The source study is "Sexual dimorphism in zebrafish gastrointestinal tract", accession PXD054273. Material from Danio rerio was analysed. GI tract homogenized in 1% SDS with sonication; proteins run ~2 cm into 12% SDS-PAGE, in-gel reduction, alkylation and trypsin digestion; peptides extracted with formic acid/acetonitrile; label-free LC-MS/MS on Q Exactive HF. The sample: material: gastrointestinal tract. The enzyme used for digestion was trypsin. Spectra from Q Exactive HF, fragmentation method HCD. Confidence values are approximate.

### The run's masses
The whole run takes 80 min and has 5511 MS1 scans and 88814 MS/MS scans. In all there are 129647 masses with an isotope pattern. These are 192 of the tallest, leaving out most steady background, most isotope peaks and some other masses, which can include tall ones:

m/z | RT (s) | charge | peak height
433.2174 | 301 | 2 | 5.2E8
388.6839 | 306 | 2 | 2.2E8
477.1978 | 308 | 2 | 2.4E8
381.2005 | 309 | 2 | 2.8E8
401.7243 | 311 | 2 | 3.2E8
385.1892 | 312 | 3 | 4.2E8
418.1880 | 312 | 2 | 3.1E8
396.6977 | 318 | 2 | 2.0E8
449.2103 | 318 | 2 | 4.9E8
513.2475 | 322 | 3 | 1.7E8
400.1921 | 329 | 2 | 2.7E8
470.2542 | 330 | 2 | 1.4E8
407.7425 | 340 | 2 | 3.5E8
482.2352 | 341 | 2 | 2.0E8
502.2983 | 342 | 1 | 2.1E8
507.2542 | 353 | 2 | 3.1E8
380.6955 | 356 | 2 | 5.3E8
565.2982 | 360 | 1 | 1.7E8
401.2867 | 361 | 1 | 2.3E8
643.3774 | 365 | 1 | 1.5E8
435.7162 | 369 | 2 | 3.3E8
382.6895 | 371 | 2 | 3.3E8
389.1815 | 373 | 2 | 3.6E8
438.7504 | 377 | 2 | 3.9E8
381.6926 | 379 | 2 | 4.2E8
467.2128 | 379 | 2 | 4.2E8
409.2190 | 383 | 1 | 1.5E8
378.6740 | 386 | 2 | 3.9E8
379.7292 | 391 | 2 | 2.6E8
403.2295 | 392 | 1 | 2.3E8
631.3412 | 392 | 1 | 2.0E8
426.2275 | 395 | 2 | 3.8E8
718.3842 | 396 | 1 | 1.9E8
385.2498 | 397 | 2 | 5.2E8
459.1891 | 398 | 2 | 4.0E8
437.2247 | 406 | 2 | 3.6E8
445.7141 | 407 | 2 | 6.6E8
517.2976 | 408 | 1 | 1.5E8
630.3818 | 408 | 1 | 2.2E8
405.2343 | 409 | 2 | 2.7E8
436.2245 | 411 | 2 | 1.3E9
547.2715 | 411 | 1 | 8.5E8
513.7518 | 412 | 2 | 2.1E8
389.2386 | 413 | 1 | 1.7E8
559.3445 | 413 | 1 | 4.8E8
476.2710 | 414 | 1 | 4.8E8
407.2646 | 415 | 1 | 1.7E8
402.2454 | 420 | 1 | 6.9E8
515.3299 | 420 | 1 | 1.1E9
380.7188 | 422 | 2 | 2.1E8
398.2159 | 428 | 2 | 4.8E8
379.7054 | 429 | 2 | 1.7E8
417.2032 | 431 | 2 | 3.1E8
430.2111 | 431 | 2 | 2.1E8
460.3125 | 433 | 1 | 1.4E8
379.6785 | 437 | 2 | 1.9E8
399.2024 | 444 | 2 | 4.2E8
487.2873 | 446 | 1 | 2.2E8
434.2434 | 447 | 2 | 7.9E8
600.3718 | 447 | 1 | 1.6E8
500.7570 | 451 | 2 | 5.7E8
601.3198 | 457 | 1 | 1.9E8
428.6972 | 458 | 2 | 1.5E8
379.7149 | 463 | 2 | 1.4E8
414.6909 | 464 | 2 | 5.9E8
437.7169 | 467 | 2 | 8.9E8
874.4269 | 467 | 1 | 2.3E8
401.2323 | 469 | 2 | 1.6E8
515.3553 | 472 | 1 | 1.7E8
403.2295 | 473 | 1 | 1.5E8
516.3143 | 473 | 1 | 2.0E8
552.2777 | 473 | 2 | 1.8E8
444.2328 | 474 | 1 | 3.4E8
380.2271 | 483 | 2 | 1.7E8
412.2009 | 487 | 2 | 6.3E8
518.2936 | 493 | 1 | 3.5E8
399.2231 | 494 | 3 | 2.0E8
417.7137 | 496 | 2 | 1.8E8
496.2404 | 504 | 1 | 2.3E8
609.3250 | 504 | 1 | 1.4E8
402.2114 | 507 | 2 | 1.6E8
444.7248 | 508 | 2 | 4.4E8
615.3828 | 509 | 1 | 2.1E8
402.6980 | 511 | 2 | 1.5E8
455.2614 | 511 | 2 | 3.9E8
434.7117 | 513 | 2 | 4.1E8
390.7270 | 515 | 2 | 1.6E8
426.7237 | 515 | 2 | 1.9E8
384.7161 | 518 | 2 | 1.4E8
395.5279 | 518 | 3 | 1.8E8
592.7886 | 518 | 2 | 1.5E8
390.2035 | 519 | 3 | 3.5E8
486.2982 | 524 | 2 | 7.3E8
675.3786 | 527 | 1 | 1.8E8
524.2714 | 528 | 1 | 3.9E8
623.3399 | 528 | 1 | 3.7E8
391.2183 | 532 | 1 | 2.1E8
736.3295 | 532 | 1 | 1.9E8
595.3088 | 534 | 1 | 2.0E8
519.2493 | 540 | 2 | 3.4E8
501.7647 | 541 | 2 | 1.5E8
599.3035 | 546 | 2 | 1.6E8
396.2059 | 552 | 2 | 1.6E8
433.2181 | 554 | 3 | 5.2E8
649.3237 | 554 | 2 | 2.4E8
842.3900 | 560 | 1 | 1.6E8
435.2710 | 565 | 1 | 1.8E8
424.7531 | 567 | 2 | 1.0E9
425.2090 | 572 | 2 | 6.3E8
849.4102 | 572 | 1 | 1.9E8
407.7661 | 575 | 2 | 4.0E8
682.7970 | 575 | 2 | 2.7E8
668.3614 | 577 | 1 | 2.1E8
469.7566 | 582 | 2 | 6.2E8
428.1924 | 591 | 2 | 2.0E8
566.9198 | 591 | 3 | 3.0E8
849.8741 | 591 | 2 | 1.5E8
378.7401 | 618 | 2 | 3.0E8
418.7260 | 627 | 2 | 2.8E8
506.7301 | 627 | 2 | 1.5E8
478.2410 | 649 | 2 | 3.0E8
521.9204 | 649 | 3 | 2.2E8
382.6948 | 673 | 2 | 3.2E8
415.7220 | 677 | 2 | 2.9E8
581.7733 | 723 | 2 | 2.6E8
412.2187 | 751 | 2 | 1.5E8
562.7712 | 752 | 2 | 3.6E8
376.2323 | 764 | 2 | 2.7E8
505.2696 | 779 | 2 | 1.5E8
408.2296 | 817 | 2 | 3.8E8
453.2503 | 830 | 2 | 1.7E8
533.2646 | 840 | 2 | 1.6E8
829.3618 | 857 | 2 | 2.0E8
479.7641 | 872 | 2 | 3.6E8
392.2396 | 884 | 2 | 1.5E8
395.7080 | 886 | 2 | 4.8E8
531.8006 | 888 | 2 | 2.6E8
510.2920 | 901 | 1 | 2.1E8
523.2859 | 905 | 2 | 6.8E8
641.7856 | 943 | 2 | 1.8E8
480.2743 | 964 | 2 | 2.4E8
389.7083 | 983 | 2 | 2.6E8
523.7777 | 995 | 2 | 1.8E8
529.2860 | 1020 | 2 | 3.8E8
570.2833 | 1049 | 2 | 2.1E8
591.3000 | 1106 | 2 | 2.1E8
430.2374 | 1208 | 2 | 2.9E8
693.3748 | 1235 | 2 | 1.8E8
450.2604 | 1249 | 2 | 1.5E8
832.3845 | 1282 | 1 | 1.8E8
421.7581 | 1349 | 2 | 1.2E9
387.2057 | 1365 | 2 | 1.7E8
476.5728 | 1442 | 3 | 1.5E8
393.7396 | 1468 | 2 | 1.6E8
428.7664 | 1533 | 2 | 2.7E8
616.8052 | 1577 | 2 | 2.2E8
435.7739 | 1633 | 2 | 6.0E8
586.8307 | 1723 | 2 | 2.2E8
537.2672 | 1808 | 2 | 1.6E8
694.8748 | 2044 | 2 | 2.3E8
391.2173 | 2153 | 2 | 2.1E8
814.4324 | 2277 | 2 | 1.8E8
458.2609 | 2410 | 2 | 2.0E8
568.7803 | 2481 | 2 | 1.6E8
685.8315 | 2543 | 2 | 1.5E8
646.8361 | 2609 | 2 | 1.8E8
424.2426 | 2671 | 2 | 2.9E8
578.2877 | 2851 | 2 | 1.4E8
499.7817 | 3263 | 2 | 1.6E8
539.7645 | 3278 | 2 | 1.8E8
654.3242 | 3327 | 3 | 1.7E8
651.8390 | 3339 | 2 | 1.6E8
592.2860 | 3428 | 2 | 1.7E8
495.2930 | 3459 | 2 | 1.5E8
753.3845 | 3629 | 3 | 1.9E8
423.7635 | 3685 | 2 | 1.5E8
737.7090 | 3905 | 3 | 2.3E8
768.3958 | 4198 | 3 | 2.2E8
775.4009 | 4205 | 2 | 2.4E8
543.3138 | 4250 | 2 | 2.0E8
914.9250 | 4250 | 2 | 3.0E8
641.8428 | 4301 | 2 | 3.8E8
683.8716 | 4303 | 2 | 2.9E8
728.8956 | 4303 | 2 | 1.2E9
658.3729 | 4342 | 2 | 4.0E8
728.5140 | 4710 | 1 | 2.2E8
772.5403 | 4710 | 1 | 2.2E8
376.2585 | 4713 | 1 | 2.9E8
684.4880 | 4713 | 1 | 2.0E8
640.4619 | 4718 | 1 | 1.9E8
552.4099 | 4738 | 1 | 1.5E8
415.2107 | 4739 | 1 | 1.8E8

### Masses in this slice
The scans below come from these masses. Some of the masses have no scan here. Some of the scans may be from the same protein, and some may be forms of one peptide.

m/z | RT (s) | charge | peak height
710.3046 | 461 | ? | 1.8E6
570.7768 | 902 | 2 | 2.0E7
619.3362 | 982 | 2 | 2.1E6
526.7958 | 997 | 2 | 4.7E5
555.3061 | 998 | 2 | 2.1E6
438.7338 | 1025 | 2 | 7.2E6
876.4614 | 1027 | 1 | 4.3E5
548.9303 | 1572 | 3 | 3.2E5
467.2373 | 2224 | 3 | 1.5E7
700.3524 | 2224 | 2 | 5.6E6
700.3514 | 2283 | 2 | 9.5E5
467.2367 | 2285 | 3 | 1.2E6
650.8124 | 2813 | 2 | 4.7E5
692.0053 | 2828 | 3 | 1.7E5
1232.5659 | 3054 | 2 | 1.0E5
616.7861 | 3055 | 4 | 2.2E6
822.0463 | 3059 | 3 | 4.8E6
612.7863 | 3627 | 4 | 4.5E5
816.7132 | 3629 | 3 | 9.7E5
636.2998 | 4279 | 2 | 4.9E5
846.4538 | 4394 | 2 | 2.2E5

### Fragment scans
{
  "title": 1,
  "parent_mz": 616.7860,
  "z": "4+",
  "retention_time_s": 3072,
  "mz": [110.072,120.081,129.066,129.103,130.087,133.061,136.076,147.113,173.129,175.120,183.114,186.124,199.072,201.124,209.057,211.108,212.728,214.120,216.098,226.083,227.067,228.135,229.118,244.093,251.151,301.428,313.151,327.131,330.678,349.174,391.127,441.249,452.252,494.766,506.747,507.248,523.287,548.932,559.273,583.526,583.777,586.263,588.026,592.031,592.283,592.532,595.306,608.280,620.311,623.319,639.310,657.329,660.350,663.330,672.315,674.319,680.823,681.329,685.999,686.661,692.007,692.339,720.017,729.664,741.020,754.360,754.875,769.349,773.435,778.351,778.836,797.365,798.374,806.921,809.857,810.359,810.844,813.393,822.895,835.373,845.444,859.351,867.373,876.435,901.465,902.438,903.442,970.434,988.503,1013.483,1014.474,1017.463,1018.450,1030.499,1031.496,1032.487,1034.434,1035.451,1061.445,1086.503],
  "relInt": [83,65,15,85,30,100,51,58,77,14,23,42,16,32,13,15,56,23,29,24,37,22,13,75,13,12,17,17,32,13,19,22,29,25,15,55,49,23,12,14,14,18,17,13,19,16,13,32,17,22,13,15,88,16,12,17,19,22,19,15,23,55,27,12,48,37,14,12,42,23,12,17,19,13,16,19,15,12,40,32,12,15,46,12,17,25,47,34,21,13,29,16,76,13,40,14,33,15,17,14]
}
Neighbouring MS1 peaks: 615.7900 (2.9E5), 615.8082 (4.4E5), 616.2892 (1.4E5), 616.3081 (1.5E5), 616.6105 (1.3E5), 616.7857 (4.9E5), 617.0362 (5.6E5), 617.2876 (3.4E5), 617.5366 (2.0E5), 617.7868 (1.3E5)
What each peak is: 147.113 [y1], 452.252 [y4], 523.287 [y5], 660.350 [y6], 330.678 [y6 2+], 773.435 [y7], 494.766 [y9 2+], 623.319 [y12 2+], 680.823 [y13 2+], 754.360 [y14 2+], 822.895 [y15 2+], 548.932 [y15 3+], 620.311 [y17 3+], 692.007 [y19 3+], 741.020 [y20 3+], 244.093 [b2], 391.127 [b3], 1035.451 [b19 2+], 129.103 [y1-H2O], 130.087 [y1-NH3], 672.315 [y13-NH3 2+], 226.083 [b2-H2O], 227.067 [b2-NH3], 327.131 [b3-CH4SO], 216.098 [a2], 110.072 [Imm-H], 120.081 [Imm-F], 681.329 [y13 2+ iso1], 692.339 [y19 3+ iso1]
Peptide call: DQM[+15.9949]SQTLHFDGAESQIHAGFTK
Confidence: confident

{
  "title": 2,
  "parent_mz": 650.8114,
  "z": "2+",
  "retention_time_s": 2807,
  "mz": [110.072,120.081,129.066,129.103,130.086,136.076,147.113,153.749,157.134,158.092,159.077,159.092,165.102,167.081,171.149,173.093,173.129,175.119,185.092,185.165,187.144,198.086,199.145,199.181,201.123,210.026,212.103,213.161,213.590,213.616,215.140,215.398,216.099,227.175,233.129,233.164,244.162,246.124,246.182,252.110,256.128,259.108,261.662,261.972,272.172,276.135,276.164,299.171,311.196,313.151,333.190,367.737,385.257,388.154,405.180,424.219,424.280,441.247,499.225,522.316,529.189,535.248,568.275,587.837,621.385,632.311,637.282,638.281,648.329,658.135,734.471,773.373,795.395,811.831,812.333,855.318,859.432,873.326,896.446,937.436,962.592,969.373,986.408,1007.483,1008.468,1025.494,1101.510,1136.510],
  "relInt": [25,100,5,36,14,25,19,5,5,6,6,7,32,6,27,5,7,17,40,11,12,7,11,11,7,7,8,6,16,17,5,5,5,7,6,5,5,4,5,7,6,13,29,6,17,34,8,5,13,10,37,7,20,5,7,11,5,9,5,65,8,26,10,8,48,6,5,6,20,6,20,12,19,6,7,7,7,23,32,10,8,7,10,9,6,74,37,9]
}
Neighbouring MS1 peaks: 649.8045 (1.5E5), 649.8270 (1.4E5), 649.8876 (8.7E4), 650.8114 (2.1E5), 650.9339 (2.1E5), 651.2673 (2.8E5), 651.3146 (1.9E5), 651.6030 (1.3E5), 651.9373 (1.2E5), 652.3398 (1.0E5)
What each peak is: 175.119 [y1], 276.164 [y2], 535.248 [y4], 648.329 [y5], 795.395 [y6], 896.446 [y7], 1025.494 [y8], 276.135 [b2], 405.180 [b3], 158.092 [y1-NH3], 1007.483 [y8-H2O], 1008.468 [y8-NH3], 1136.510 [y9-NH3], 568.275 [y9-H2O 2+], 259.108 [b2-NH3], 388.154 [b3-NH3], 120.081 [Imm-F]
Peptide call: FQETFLSD[+57.0215]TR
Confidence: possible

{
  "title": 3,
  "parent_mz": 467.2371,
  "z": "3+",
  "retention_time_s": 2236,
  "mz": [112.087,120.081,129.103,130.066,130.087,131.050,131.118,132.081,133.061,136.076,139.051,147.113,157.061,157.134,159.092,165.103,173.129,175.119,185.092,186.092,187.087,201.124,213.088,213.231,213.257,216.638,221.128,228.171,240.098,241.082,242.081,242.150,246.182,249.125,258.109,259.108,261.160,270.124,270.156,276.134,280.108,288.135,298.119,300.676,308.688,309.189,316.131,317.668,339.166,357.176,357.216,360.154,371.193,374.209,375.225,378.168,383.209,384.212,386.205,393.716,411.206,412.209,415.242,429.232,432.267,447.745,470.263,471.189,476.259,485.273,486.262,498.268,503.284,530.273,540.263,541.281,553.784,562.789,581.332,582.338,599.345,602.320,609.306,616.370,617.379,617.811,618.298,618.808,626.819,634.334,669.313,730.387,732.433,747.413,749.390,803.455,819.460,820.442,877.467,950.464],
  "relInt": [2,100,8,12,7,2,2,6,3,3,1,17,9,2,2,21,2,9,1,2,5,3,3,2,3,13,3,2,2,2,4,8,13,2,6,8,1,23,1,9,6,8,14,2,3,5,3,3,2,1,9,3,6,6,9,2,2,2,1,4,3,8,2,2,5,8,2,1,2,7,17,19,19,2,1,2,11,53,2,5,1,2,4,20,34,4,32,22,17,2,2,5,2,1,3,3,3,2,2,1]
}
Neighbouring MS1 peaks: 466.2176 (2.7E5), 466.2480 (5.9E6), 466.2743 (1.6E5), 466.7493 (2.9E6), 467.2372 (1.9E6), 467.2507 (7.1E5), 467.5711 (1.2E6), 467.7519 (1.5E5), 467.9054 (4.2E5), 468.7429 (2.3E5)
What each peak is: 175.119 [y1], 432.267 [y3], 216.638 [y3 2+], 634.334 [y5], 317.668 [y5 2+], 747.413 [y6], 374.209 [y6 2+], 447.745 [y7 2+], 498.268 [y8 2+], 562.789 [y9 2+], 626.819 [y10 2+], 276.134 [b2], 415.242 [y3-NH3], 530.273 [y4-NH3], 730.387 [y6-NH3], 553.784 [y9-H2O 2+], 617.811 [y10-H2O 2+], 259.108 [b2-NH3], 173.129 [internal-LS-CO], 201.124 [internal-LS], 221.128 [internal-TF-CO], 240.098 [internal-QE-H2O], 249.125 [internal-TF], 258.109 [internal-QE], 261.160 [internal-FL], 360.154 [internal-ETF-H2O], 378.168 [internal-ETF], 112.087 [Imm-R-NH3], 120.081 [Imm-F]
Peptide call: FQETFLSDTRR
Confidence: confident

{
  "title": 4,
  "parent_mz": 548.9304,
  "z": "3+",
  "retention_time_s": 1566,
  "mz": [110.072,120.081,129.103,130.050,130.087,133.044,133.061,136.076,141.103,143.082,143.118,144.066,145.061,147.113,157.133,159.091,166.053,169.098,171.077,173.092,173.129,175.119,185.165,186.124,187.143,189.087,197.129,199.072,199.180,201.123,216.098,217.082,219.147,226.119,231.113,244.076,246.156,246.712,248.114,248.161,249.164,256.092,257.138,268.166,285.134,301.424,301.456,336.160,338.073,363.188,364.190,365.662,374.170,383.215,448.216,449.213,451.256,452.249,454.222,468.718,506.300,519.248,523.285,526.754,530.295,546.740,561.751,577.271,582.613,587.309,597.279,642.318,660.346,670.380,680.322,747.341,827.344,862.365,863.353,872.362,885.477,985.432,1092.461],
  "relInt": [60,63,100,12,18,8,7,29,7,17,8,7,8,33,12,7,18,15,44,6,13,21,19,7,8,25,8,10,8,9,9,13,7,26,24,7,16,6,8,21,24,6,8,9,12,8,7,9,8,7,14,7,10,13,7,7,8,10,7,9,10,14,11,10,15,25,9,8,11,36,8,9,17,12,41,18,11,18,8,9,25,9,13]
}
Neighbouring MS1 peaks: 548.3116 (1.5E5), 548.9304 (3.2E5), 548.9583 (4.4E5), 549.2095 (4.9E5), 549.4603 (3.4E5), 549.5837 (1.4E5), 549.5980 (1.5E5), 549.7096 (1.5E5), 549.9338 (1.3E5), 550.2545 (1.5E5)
Compared with scan 1, this peptide measures about 819.35 Da lighter. Shared peaks include that scan's y1, y4, y5 and y6.
What each peak is: 147.113 [y1], 248.161 [y2], 452.249 [y4], 523.285 [y5], 660.346 [y6], 451.256 [y8 2+], 454.222 [y13 3+], 285.134 [b2], 872.362 [b8], 985.432 [b9], 561.751 [b10 2+], 597.279 [b11 2+], 129.103 [y1-H2O], 130.087 [y1-NH3], 257.138 [a2], 110.072 [Imm-H], 120.081 [Imm-F]
Peptide call: HFDGAESQIHAGFTK
Confidence: confident

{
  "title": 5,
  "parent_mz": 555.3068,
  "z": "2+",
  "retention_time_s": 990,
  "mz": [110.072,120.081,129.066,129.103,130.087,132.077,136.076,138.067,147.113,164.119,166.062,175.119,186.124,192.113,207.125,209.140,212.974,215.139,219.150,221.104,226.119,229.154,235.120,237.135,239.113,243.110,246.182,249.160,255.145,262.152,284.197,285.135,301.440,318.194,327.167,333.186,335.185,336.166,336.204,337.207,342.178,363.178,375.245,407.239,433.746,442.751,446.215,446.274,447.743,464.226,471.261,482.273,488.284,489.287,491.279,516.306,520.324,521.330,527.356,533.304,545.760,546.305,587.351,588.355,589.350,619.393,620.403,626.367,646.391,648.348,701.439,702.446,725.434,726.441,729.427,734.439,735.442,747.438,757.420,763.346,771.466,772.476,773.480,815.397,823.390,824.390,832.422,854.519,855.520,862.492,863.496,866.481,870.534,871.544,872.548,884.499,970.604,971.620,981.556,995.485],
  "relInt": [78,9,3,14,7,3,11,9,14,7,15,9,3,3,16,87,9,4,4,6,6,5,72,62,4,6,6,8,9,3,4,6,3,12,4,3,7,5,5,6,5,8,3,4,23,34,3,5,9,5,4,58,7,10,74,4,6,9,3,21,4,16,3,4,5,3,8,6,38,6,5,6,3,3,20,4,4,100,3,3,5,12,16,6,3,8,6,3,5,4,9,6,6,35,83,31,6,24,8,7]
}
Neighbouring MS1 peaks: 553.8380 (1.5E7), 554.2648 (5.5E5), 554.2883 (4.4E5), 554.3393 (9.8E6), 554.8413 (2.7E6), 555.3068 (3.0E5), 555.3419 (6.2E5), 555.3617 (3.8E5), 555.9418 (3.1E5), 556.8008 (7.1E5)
What each peak is: 175.119 [y1], 262.152 [y2], 333.186 [y3], 446.274 [y4], 533.304 [y5], 646.391 [y6], 747.438 [y7], 884.499 [y8], 442.751 [y8 2+], 981.556 [y9], 491.279 [y9 2+], 129.066 [b2], 226.119 [b3], 363.178 [b4], 464.226 [b5], 729.427 [y7-H2O], 866.481 [y8-H2O], 433.746 [y8-H2O 2+], 482.273 [y9-H2O 2+], 446.215 [b5-H2O], 335.185 [a4], 546.305 [precursor-H2O 2+], 207.125 [internal-PH-CO], 215.139 [internal-TL], 221.104 [internal-HT-H2O], 235.120 [internal-PH], 239.113 [internal-HT], 336.166 [internal-PHT], 110.072 [Imm-H]
Peptide call: GAPHTLSLASR
Confidence: confident

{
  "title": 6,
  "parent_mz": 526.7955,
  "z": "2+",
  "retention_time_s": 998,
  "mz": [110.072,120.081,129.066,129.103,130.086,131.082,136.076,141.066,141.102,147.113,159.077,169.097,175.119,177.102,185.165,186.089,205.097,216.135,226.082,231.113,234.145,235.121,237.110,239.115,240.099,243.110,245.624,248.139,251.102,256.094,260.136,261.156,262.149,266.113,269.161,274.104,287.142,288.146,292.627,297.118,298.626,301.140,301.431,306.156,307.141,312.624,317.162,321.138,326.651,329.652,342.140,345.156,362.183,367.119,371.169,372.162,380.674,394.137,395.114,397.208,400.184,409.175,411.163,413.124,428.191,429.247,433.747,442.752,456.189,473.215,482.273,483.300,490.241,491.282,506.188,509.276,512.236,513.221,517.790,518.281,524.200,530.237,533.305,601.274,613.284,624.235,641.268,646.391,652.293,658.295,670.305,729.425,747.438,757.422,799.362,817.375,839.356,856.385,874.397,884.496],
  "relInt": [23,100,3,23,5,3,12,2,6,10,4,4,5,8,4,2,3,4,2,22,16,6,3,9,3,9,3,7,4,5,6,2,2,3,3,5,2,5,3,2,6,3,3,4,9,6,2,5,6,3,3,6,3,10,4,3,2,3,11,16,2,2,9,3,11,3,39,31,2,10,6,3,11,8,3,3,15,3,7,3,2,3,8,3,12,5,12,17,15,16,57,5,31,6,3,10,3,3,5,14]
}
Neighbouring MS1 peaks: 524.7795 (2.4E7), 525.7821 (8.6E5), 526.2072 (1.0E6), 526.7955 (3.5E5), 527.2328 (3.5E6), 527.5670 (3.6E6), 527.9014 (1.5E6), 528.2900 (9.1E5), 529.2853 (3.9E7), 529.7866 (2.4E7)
Against scan 5, this peptide measures about 57.02 Da lighter. The two peak together, so the shorter may have broken off the longer in the ion source. The peaks in common include that scan's y1, y2, y5, y6, y7, y8, y8 2+ and y9 2+. Shifted by that mass: that scan's b3 to 169.097 (b2 here), b4 to 306.156 (b3 here).
What each peak is: 175.119 [y1], 262.149 [y2], 533.305 [y5], 646.391 [y6], 747.438 [y7], 884.496 [y8], 442.752 [y8 2+], 491.282 [y9 2+], 169.097 [b2], 306.156 [b3], 429.247 [y4-NH3], 729.425 [y7-H2O], 433.747 [y8-H2O 2+], 482.273 [y9-H2O 2+], 288.146 [b3-H2O], 141.102 [a2], 517.790 [precursor-H2O 2+], 518.281 [precursor-NH3 2+], 110.072 [Imm-H]
Peptide call: APHTLSLASR
Confidence: confident

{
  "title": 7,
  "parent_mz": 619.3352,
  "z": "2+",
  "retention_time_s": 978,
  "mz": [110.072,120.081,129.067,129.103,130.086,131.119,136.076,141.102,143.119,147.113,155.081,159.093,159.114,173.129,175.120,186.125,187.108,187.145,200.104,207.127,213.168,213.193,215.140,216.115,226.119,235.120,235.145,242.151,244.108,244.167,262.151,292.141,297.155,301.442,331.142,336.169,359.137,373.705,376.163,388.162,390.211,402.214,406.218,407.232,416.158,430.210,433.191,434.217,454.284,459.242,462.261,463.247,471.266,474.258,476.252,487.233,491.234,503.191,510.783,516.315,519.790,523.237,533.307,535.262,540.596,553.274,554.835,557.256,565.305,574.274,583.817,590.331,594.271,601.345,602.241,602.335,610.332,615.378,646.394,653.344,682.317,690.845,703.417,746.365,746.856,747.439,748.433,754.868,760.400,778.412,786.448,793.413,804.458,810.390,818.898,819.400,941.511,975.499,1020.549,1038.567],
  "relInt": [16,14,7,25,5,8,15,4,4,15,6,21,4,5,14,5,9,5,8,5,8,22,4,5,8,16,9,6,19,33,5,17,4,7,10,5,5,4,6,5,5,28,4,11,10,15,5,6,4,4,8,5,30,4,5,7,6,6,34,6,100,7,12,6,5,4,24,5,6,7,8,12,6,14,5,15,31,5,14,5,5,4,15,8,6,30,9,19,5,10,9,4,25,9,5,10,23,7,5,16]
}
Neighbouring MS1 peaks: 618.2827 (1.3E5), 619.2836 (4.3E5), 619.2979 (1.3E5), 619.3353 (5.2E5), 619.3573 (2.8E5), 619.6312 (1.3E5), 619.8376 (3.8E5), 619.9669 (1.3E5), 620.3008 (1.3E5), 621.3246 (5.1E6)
What each peak is: none made
Peptide call: no confident match

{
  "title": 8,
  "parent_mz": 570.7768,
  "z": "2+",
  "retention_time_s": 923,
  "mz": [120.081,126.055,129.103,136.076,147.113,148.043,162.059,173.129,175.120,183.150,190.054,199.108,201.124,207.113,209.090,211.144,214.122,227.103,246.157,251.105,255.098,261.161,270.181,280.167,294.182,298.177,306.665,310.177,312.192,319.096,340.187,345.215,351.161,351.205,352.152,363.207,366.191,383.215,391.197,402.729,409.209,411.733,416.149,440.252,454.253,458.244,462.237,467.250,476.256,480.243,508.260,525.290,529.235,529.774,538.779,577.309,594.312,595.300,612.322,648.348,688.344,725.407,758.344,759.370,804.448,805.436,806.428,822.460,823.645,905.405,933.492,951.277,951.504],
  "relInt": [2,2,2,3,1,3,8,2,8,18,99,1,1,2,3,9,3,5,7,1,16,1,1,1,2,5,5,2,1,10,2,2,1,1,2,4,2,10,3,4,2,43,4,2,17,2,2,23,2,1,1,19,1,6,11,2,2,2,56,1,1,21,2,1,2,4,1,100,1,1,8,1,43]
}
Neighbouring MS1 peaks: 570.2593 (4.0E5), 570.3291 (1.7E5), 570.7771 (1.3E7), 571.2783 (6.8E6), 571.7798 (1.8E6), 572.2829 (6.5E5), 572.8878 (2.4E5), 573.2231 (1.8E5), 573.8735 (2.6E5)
What each peak is: 175.120 [y1], 246.157 [y2], 383.215 [y3], 454.253 [y4], 525.290 [y5], 612.322 [y6], 306.665 [y6 2+], 725.407 [y7], 363.207 [y7 2+], 822.460 [y8], 411.733 [y8 2+], 951.504 [y9], 476.256 [y9 2+], 190.054 [b1], 319.096 [b2], 416.149 [b3], 529.235 [b4], 758.344 [b7], 366.191 [y3-NH3], 508.260 [y5-NH3], 594.312 [y6-H2O], 595.300 [y6-NH3], 804.448 [y8-H2O], 805.436 [y8-NH3], 402.729 [y8-H2O 2+], 933.492 [y9-H2O], 467.250 [y9-H2O 2+], 255.098 [b2-CH4SO], 352.152 [b3-CH4SO], 162.059 [a1], 538.779 [precursor-CH4SO 2+], 173.129 [internal-LS-CO], 183.150 [internal-PL-CO], 199.108 [internal-EP-CO], 201.124 [internal-LS], 209.090 [internal-EP-H2O], 211.144 [internal-PL], 227.103 [internal-EP], 280.167 [internal-PLS-H2O], 298.177 [internal-PLS], 340.187 [internal-EPL], 440.252 [internal-PLSAA], 577.309 [internal-PLSAAH]
Peptide call: [+42.0106]-M[+15.9949]EPLSAAHAR
Confidence: confident

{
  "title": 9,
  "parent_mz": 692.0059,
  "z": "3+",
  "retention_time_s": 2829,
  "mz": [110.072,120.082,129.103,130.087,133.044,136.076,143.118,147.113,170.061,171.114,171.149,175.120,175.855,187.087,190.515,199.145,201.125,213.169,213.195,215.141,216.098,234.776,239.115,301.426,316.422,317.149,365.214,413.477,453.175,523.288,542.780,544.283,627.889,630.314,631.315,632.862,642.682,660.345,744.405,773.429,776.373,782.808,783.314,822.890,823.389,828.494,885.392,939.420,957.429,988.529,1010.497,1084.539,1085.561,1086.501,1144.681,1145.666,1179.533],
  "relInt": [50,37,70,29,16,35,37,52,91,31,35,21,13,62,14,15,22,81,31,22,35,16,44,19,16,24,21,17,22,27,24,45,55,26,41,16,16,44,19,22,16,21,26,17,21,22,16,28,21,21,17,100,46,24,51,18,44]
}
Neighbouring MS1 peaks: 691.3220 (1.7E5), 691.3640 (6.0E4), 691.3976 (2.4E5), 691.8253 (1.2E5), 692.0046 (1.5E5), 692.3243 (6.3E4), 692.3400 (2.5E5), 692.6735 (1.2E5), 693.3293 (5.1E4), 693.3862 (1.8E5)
Compared with scan 4, this peptide measures about 429.23 Da heavier. Recurring here: scan 4's y1, y5 and y6. Shifted by that mass, divided by the ion's charge: scan 4's b10 2+ to 776.373 (b14 2+ here).
What each peak is: 147.113 [y1], 523.288 [y5], 660.345 [y6], 773.429 [y7], 988.529 [y9], 822.890 [y15 2+], 216.098 [b2], 317.149 [b3], 957.429 [b9], 1086.501 [b10], 776.373 [b14 2+], 129.103 [y1-H2O], 130.087 [y1-NH3], 939.420 [b9-H2O], 110.072 [Imm-H], 120.082 [Imm-F], 823.389 [y15 2+ iso1]
Peptide call: SQTLHFDGAESQIHAGFTK
Confidence: confident

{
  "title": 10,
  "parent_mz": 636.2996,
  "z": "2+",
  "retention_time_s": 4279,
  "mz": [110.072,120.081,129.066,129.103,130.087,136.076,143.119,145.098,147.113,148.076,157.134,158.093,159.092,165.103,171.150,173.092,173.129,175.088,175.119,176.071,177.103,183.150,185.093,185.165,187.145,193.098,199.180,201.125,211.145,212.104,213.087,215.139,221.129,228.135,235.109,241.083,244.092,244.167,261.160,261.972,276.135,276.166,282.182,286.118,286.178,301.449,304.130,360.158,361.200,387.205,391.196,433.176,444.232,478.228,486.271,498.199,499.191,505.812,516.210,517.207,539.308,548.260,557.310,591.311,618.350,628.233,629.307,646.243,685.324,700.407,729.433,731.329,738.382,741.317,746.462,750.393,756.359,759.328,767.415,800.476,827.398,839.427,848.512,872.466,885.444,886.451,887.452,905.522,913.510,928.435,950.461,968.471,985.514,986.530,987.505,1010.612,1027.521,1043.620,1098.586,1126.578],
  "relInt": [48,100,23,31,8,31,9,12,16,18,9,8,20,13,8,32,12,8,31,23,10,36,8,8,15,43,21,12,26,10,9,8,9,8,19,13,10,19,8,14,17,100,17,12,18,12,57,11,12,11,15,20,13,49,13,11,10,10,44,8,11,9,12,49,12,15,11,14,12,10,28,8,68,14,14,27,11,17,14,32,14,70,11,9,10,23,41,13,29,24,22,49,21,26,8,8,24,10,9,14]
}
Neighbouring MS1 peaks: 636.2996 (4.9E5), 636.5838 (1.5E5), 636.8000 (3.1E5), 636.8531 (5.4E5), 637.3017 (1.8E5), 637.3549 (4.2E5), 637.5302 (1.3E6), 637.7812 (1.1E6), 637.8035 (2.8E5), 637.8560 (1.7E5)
What each peak is: 175.119 [y1], 276.166 [y2], 391.196 [y3], 478.228 [y4], 591.311 [y5], 738.382 [y6], 839.427 [y7], 968.471 [y8], 176.071 [b1], 304.130 [b2], 433.176 [b3], 158.093 [y1-NH3], 950.461 [y8-H2O], 286.118 [b2-H2O], 516.210 [b4-H2O], 148.076 [a1], 276.135 [a2], 120.081 [Imm-F]
Peptide call: [+27.9949]-FQETFLSDTR
Confidence: probable

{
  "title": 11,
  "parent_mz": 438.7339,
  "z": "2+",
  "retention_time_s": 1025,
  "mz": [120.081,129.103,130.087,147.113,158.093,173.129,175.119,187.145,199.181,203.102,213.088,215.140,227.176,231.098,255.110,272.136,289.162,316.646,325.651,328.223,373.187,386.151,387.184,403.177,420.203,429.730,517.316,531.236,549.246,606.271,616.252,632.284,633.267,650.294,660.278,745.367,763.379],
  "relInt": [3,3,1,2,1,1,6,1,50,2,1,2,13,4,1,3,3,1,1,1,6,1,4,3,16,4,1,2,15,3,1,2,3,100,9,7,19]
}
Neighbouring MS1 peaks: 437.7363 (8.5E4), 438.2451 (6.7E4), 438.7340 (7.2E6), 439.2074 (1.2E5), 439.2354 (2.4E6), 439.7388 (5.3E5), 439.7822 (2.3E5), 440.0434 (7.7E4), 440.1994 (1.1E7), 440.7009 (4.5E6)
What each peak is: 175.119 [y1], 289.162 [y2], 420.203 [y3], 549.246 [y4], 650.294 [y5], 325.651 [y5 2+], 763.379 [y6], 227.176 [b2], 328.223 [b3], 158.093 [y1-NH3], 272.136 [y2-NH3], 403.177 [y3-NH3], 531.236 [y4-H2O], 632.284 [y5-H2O], 633.267 [y5-NH3], 316.646 [y5-H2O 2+], 745.367 [y6-H2O], 373.187 [y6-H2O 2+], 199.181 [a2], 429.730 [precursor-H2O 2+], 187.145 [internal-LT-CO], 203.102 [internal-TE-CO], 213.088 [internal-TE-H2O], 215.140 [internal-LT], 231.098 [internal-TE]
Peptide call: LLTEMNR
Confidence: probable

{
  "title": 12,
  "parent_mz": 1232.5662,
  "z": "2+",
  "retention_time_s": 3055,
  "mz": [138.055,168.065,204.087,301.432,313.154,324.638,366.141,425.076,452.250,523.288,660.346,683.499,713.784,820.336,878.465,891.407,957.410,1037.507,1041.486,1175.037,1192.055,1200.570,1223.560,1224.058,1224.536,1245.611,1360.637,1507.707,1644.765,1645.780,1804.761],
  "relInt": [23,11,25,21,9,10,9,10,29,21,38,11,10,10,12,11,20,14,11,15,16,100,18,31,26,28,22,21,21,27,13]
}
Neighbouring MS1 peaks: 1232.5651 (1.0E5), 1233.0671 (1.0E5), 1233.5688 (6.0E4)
Same neutral mass as scan 1, at another charge and at about the same time. Shared peaks include scan 1's y4, y5 and y6.
What each peak is: 452.250 [y4], 523.288 [y5], 660.346 [y6], 1245.611 [y12], 1360.637 [y13], 1507.707 [y14], 1644.765 [y15], 1037.507 [y19 2+], 1175.037 [y21 2+], 820.336 [b7], 957.410 [b8], 1804.761 [b16], 1223.560 [precursor-H2O 2+], 1224.058 [precursor-NH3 2+], 1645.780 [y15 iso1]
Peptide call: DQM[+15.9949]SQTLHFDGAESQIHAGFTK
Confidence: probable

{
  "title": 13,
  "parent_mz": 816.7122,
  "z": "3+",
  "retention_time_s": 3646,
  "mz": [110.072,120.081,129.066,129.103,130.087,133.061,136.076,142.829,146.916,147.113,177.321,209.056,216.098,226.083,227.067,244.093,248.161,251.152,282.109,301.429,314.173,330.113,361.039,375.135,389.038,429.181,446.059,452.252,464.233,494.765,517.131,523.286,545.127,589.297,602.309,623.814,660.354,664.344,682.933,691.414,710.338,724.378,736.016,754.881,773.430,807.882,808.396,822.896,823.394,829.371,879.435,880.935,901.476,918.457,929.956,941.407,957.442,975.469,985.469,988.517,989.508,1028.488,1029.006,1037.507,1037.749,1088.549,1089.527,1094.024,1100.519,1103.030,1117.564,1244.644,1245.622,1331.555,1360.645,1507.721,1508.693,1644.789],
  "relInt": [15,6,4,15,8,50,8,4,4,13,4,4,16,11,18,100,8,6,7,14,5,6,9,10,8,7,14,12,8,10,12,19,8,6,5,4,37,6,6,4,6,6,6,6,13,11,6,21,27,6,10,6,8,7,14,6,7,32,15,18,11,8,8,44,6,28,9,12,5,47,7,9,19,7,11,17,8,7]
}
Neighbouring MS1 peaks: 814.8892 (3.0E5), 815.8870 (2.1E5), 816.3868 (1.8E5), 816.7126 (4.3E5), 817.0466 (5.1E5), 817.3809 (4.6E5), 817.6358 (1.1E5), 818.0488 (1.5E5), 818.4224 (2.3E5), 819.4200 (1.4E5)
Against scan 1, the neutral mass is about 16.00 Da lighter. The peaks in common include scan 1's b2, y1, y4, y5, y6, y7, y9 2+ and y15 2+. Moved by the same mass: scan 1's b3 to 375.135.
What each peak is: 147.113 [y1], 248.161 [y2], 452.252 [y4], 523.286 [y5], 660.354 [y6], 773.430 [y7], 901.476 [y8], 988.517 [y9], 494.765 [y9 2+], 1117.564 [y10], 1245.622 [y12], 1360.645 [y13], 1507.721 [y14], 1644.789 [y15], 822.896 [y15 2+], 879.435 [y16 2+], 929.956 [y17 2+], 1037.507 [y19 2+], 1103.030 [y20 2+], 244.093 [b2], 375.135 [b3], 941.407 [b8], 1331.555 [b12], 129.103 [y1-H2O], 130.087 [y1-NH3], 1100.519 [y10-NH3], 985.469 [y18-NH3 2+], 1028.488 [y19-H2O 2+], 1029.006 [y19-NH3 2+], 1094.024 [y20-H2O 2+], 226.083 [b2-H2O], 227.067 [b2-NH3], 216.098 [a2], 129.066 [internal-GA], 251.152 [internal-LH], 110.072 [Imm-H], 120.081 [Imm-F], 823.394 [y15 2+ iso1]
Peptide call: DQMSQTLHFDGAESQIHAGFTK
Confidence: confident

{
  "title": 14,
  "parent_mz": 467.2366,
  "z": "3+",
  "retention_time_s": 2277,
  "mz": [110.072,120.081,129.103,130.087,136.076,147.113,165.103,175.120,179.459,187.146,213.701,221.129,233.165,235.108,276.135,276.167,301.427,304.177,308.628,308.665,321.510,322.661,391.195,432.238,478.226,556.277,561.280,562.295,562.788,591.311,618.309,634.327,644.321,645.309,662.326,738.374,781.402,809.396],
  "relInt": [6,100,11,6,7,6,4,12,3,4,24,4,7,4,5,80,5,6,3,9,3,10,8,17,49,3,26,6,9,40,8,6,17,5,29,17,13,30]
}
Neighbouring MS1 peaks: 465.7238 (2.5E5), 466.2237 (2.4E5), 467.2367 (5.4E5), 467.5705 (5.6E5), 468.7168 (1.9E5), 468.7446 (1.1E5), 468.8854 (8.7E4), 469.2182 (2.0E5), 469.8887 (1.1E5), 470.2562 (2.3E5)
Compared with scan 10, this peptide measures about 128.10 Da heavier. Recurring here: that scan's y1, y2, y3, y4, y5 and y6. Moved by the same mass: scan 10's b1 to 304.177 (b2 here), b2 to 432.238 (b3 here), b3 to 561.280 (b4 here).
What each peak is: 175.120 [y1], 276.167 [y2], 391.195 [y3], 478.226 [y4], 591.311 [y5], 738.374 [y6], 304.177 [b2], 432.238 [b3], 561.280 [b4], 662.326 [b5], 809.396 [b6], 644.321 [b5-H2O], 322.661 [b5-H2O 2+], 781.402 [a6], 276.135 [internal-FQ], 120.081 [Imm-F]
Peptide call: RFQETFLSDTR
Confidence: confident

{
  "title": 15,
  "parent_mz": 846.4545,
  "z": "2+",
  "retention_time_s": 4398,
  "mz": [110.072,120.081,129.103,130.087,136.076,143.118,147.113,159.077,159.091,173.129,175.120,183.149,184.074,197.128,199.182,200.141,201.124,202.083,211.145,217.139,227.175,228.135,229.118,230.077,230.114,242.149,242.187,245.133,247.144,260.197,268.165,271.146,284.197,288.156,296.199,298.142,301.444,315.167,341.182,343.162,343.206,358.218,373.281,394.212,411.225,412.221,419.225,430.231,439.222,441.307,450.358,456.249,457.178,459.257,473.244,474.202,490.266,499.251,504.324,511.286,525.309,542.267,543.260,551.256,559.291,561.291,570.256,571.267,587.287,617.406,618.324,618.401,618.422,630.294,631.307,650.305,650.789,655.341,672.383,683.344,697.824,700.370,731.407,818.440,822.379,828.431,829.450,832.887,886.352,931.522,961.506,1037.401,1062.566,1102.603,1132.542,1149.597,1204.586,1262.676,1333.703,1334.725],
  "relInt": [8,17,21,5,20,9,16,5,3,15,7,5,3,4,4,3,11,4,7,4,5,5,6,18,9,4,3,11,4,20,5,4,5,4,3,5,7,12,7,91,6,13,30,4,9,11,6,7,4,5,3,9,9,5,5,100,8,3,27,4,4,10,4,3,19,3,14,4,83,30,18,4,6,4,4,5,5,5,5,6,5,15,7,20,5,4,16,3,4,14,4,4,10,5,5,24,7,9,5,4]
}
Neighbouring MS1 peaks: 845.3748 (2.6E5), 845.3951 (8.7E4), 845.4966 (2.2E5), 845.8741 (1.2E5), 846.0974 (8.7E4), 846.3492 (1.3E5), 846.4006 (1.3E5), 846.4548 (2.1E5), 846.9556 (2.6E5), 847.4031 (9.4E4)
What each peak is: 147.113 [y1], 419.225 [y4], 490.266 [y5], 618.324 [y7], 731.407 [y8], 818.440 [y9], 931.522 [y10], 1062.566 [y11], 1149.597 [y12], 1262.676 [y13], 201.124 [b2], 288.156 [b3], 430.231 [b5], 961.506 [b10], 129.103 [y1-H2O], 130.087 [y1-NH3], 341.182 [b4-H2O], 412.221 [b5-H2O], 525.309 [b6-H2O], 173.129 [a2]
Peptide call: SISAALSMLSLGAAGNTK
Confidence: confident

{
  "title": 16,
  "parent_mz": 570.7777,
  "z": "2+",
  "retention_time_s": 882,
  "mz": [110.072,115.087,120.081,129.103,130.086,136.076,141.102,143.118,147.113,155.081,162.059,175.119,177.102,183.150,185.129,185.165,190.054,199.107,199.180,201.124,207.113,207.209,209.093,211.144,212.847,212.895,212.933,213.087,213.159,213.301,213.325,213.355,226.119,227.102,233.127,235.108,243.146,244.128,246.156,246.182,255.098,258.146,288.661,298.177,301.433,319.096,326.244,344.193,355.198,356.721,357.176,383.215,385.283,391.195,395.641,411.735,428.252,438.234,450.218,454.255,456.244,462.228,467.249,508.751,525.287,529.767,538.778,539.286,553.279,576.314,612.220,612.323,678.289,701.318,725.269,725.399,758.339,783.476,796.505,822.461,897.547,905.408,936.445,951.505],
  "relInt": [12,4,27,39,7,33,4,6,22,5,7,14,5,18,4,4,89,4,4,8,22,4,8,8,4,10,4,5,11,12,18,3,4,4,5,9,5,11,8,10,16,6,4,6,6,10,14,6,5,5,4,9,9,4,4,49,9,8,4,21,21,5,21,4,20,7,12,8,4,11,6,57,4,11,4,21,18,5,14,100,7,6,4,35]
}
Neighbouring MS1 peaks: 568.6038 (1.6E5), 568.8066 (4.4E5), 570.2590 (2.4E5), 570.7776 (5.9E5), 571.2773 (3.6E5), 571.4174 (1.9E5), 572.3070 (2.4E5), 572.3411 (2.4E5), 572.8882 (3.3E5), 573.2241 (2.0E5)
The same precursor as scan 8. Recurring here: that scan's y3, y4, y5, y6, y7, y8, y8 2+ and y9.
What each peak is: 175.119 [y1], 246.156 [y2], 383.215 [y3], 454.255 [y4], 525.287 [y5], 612.323 [y6], 725.399 [y7], 822.461 [y8], 411.735 [y8 2+], 951.505 [y9], 190.054 [b1], 319.096 [b2], 758.339 [b7], 467.249 [y9-H2O 2+], 255.098 [b2-CH4SO], 162.059 [a1], 538.778 [precursor-CH4SO 2+], 183.150 [internal-PL-CO], 199.107 [internal-EP-CO], 201.124 [internal-LS], 209.093 [internal-EP-H2O], 211.144 [internal-PL], 227.102 [internal-EP], 298.177 [internal-PLS], 110.072 [Imm-H]
Peptide call: [+42.0106]-M[+15.9949]EPLSAAHAR
Confidence: confident

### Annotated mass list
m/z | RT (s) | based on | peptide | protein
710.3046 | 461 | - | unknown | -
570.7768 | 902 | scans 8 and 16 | [+42.0106]-M[+15.9949]EPLSAAHAR | serpinb1l3
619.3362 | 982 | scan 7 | unknown | -
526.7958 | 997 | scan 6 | APHTLSLASR | serpinb1l3
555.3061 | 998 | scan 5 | GAPHTLSLASR | serpinb1l3
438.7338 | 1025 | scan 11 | LLTEMNR | serpinb1l3
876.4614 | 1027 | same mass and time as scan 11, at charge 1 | LLTEMNR | serpinb1l3
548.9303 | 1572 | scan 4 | HFDGAESQIHAGFTK | serpinb1l3
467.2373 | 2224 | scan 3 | FQETFLSDTRR | serpinb1l3
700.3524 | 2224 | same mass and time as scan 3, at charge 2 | FQETFLSDTRR | serpinb1l3
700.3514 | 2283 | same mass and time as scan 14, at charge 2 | RFQETFLSDTR | serpinb1l3
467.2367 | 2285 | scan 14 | RFQETFLSDTR | serpinb1l3
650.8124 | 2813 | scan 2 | FQETFLSD[+57.0215]TR (only a guess) | serpinb1l3, if the peptide is right
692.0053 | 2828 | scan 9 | SQTLHFDGAESQIHAGFTK | serpinb1l3
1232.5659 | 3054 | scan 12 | DQM[+15.9949]SQTLHFDGAESQIHAGFTK | serpinb1l3
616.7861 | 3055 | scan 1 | DQM[+15.9949]SQTLHFDGAESQIHAGFTK | serpinb1l3
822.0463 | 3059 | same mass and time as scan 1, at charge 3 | DQM[+15.9949]SQTLHFDGAESQIHAGFTK | serpinb1l3
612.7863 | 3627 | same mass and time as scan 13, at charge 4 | DQMSQTLHFDGAESQIHAGFTK | serpinb1l3
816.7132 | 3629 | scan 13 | DQMSQTLHFDGAESQIHAGFTK | serpinb1l3
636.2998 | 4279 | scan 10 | [+27.9949]-FQETFLSDTR | serpinb1l3
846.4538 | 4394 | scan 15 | SISAALSMLSLGAAGNTK | serpinb1l3

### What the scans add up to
- Scans 1, 3, 4, 5, 6, 8, 9, 10, 11, 12, 13, 14, 15 and 16: 11 peptides of Serpin B6 (serpinb1l3, Q7T309). These scans cover residues 1-10, 34-80, 82-92 and 100-111 of its 380 residues. Scan 2 may belong here too.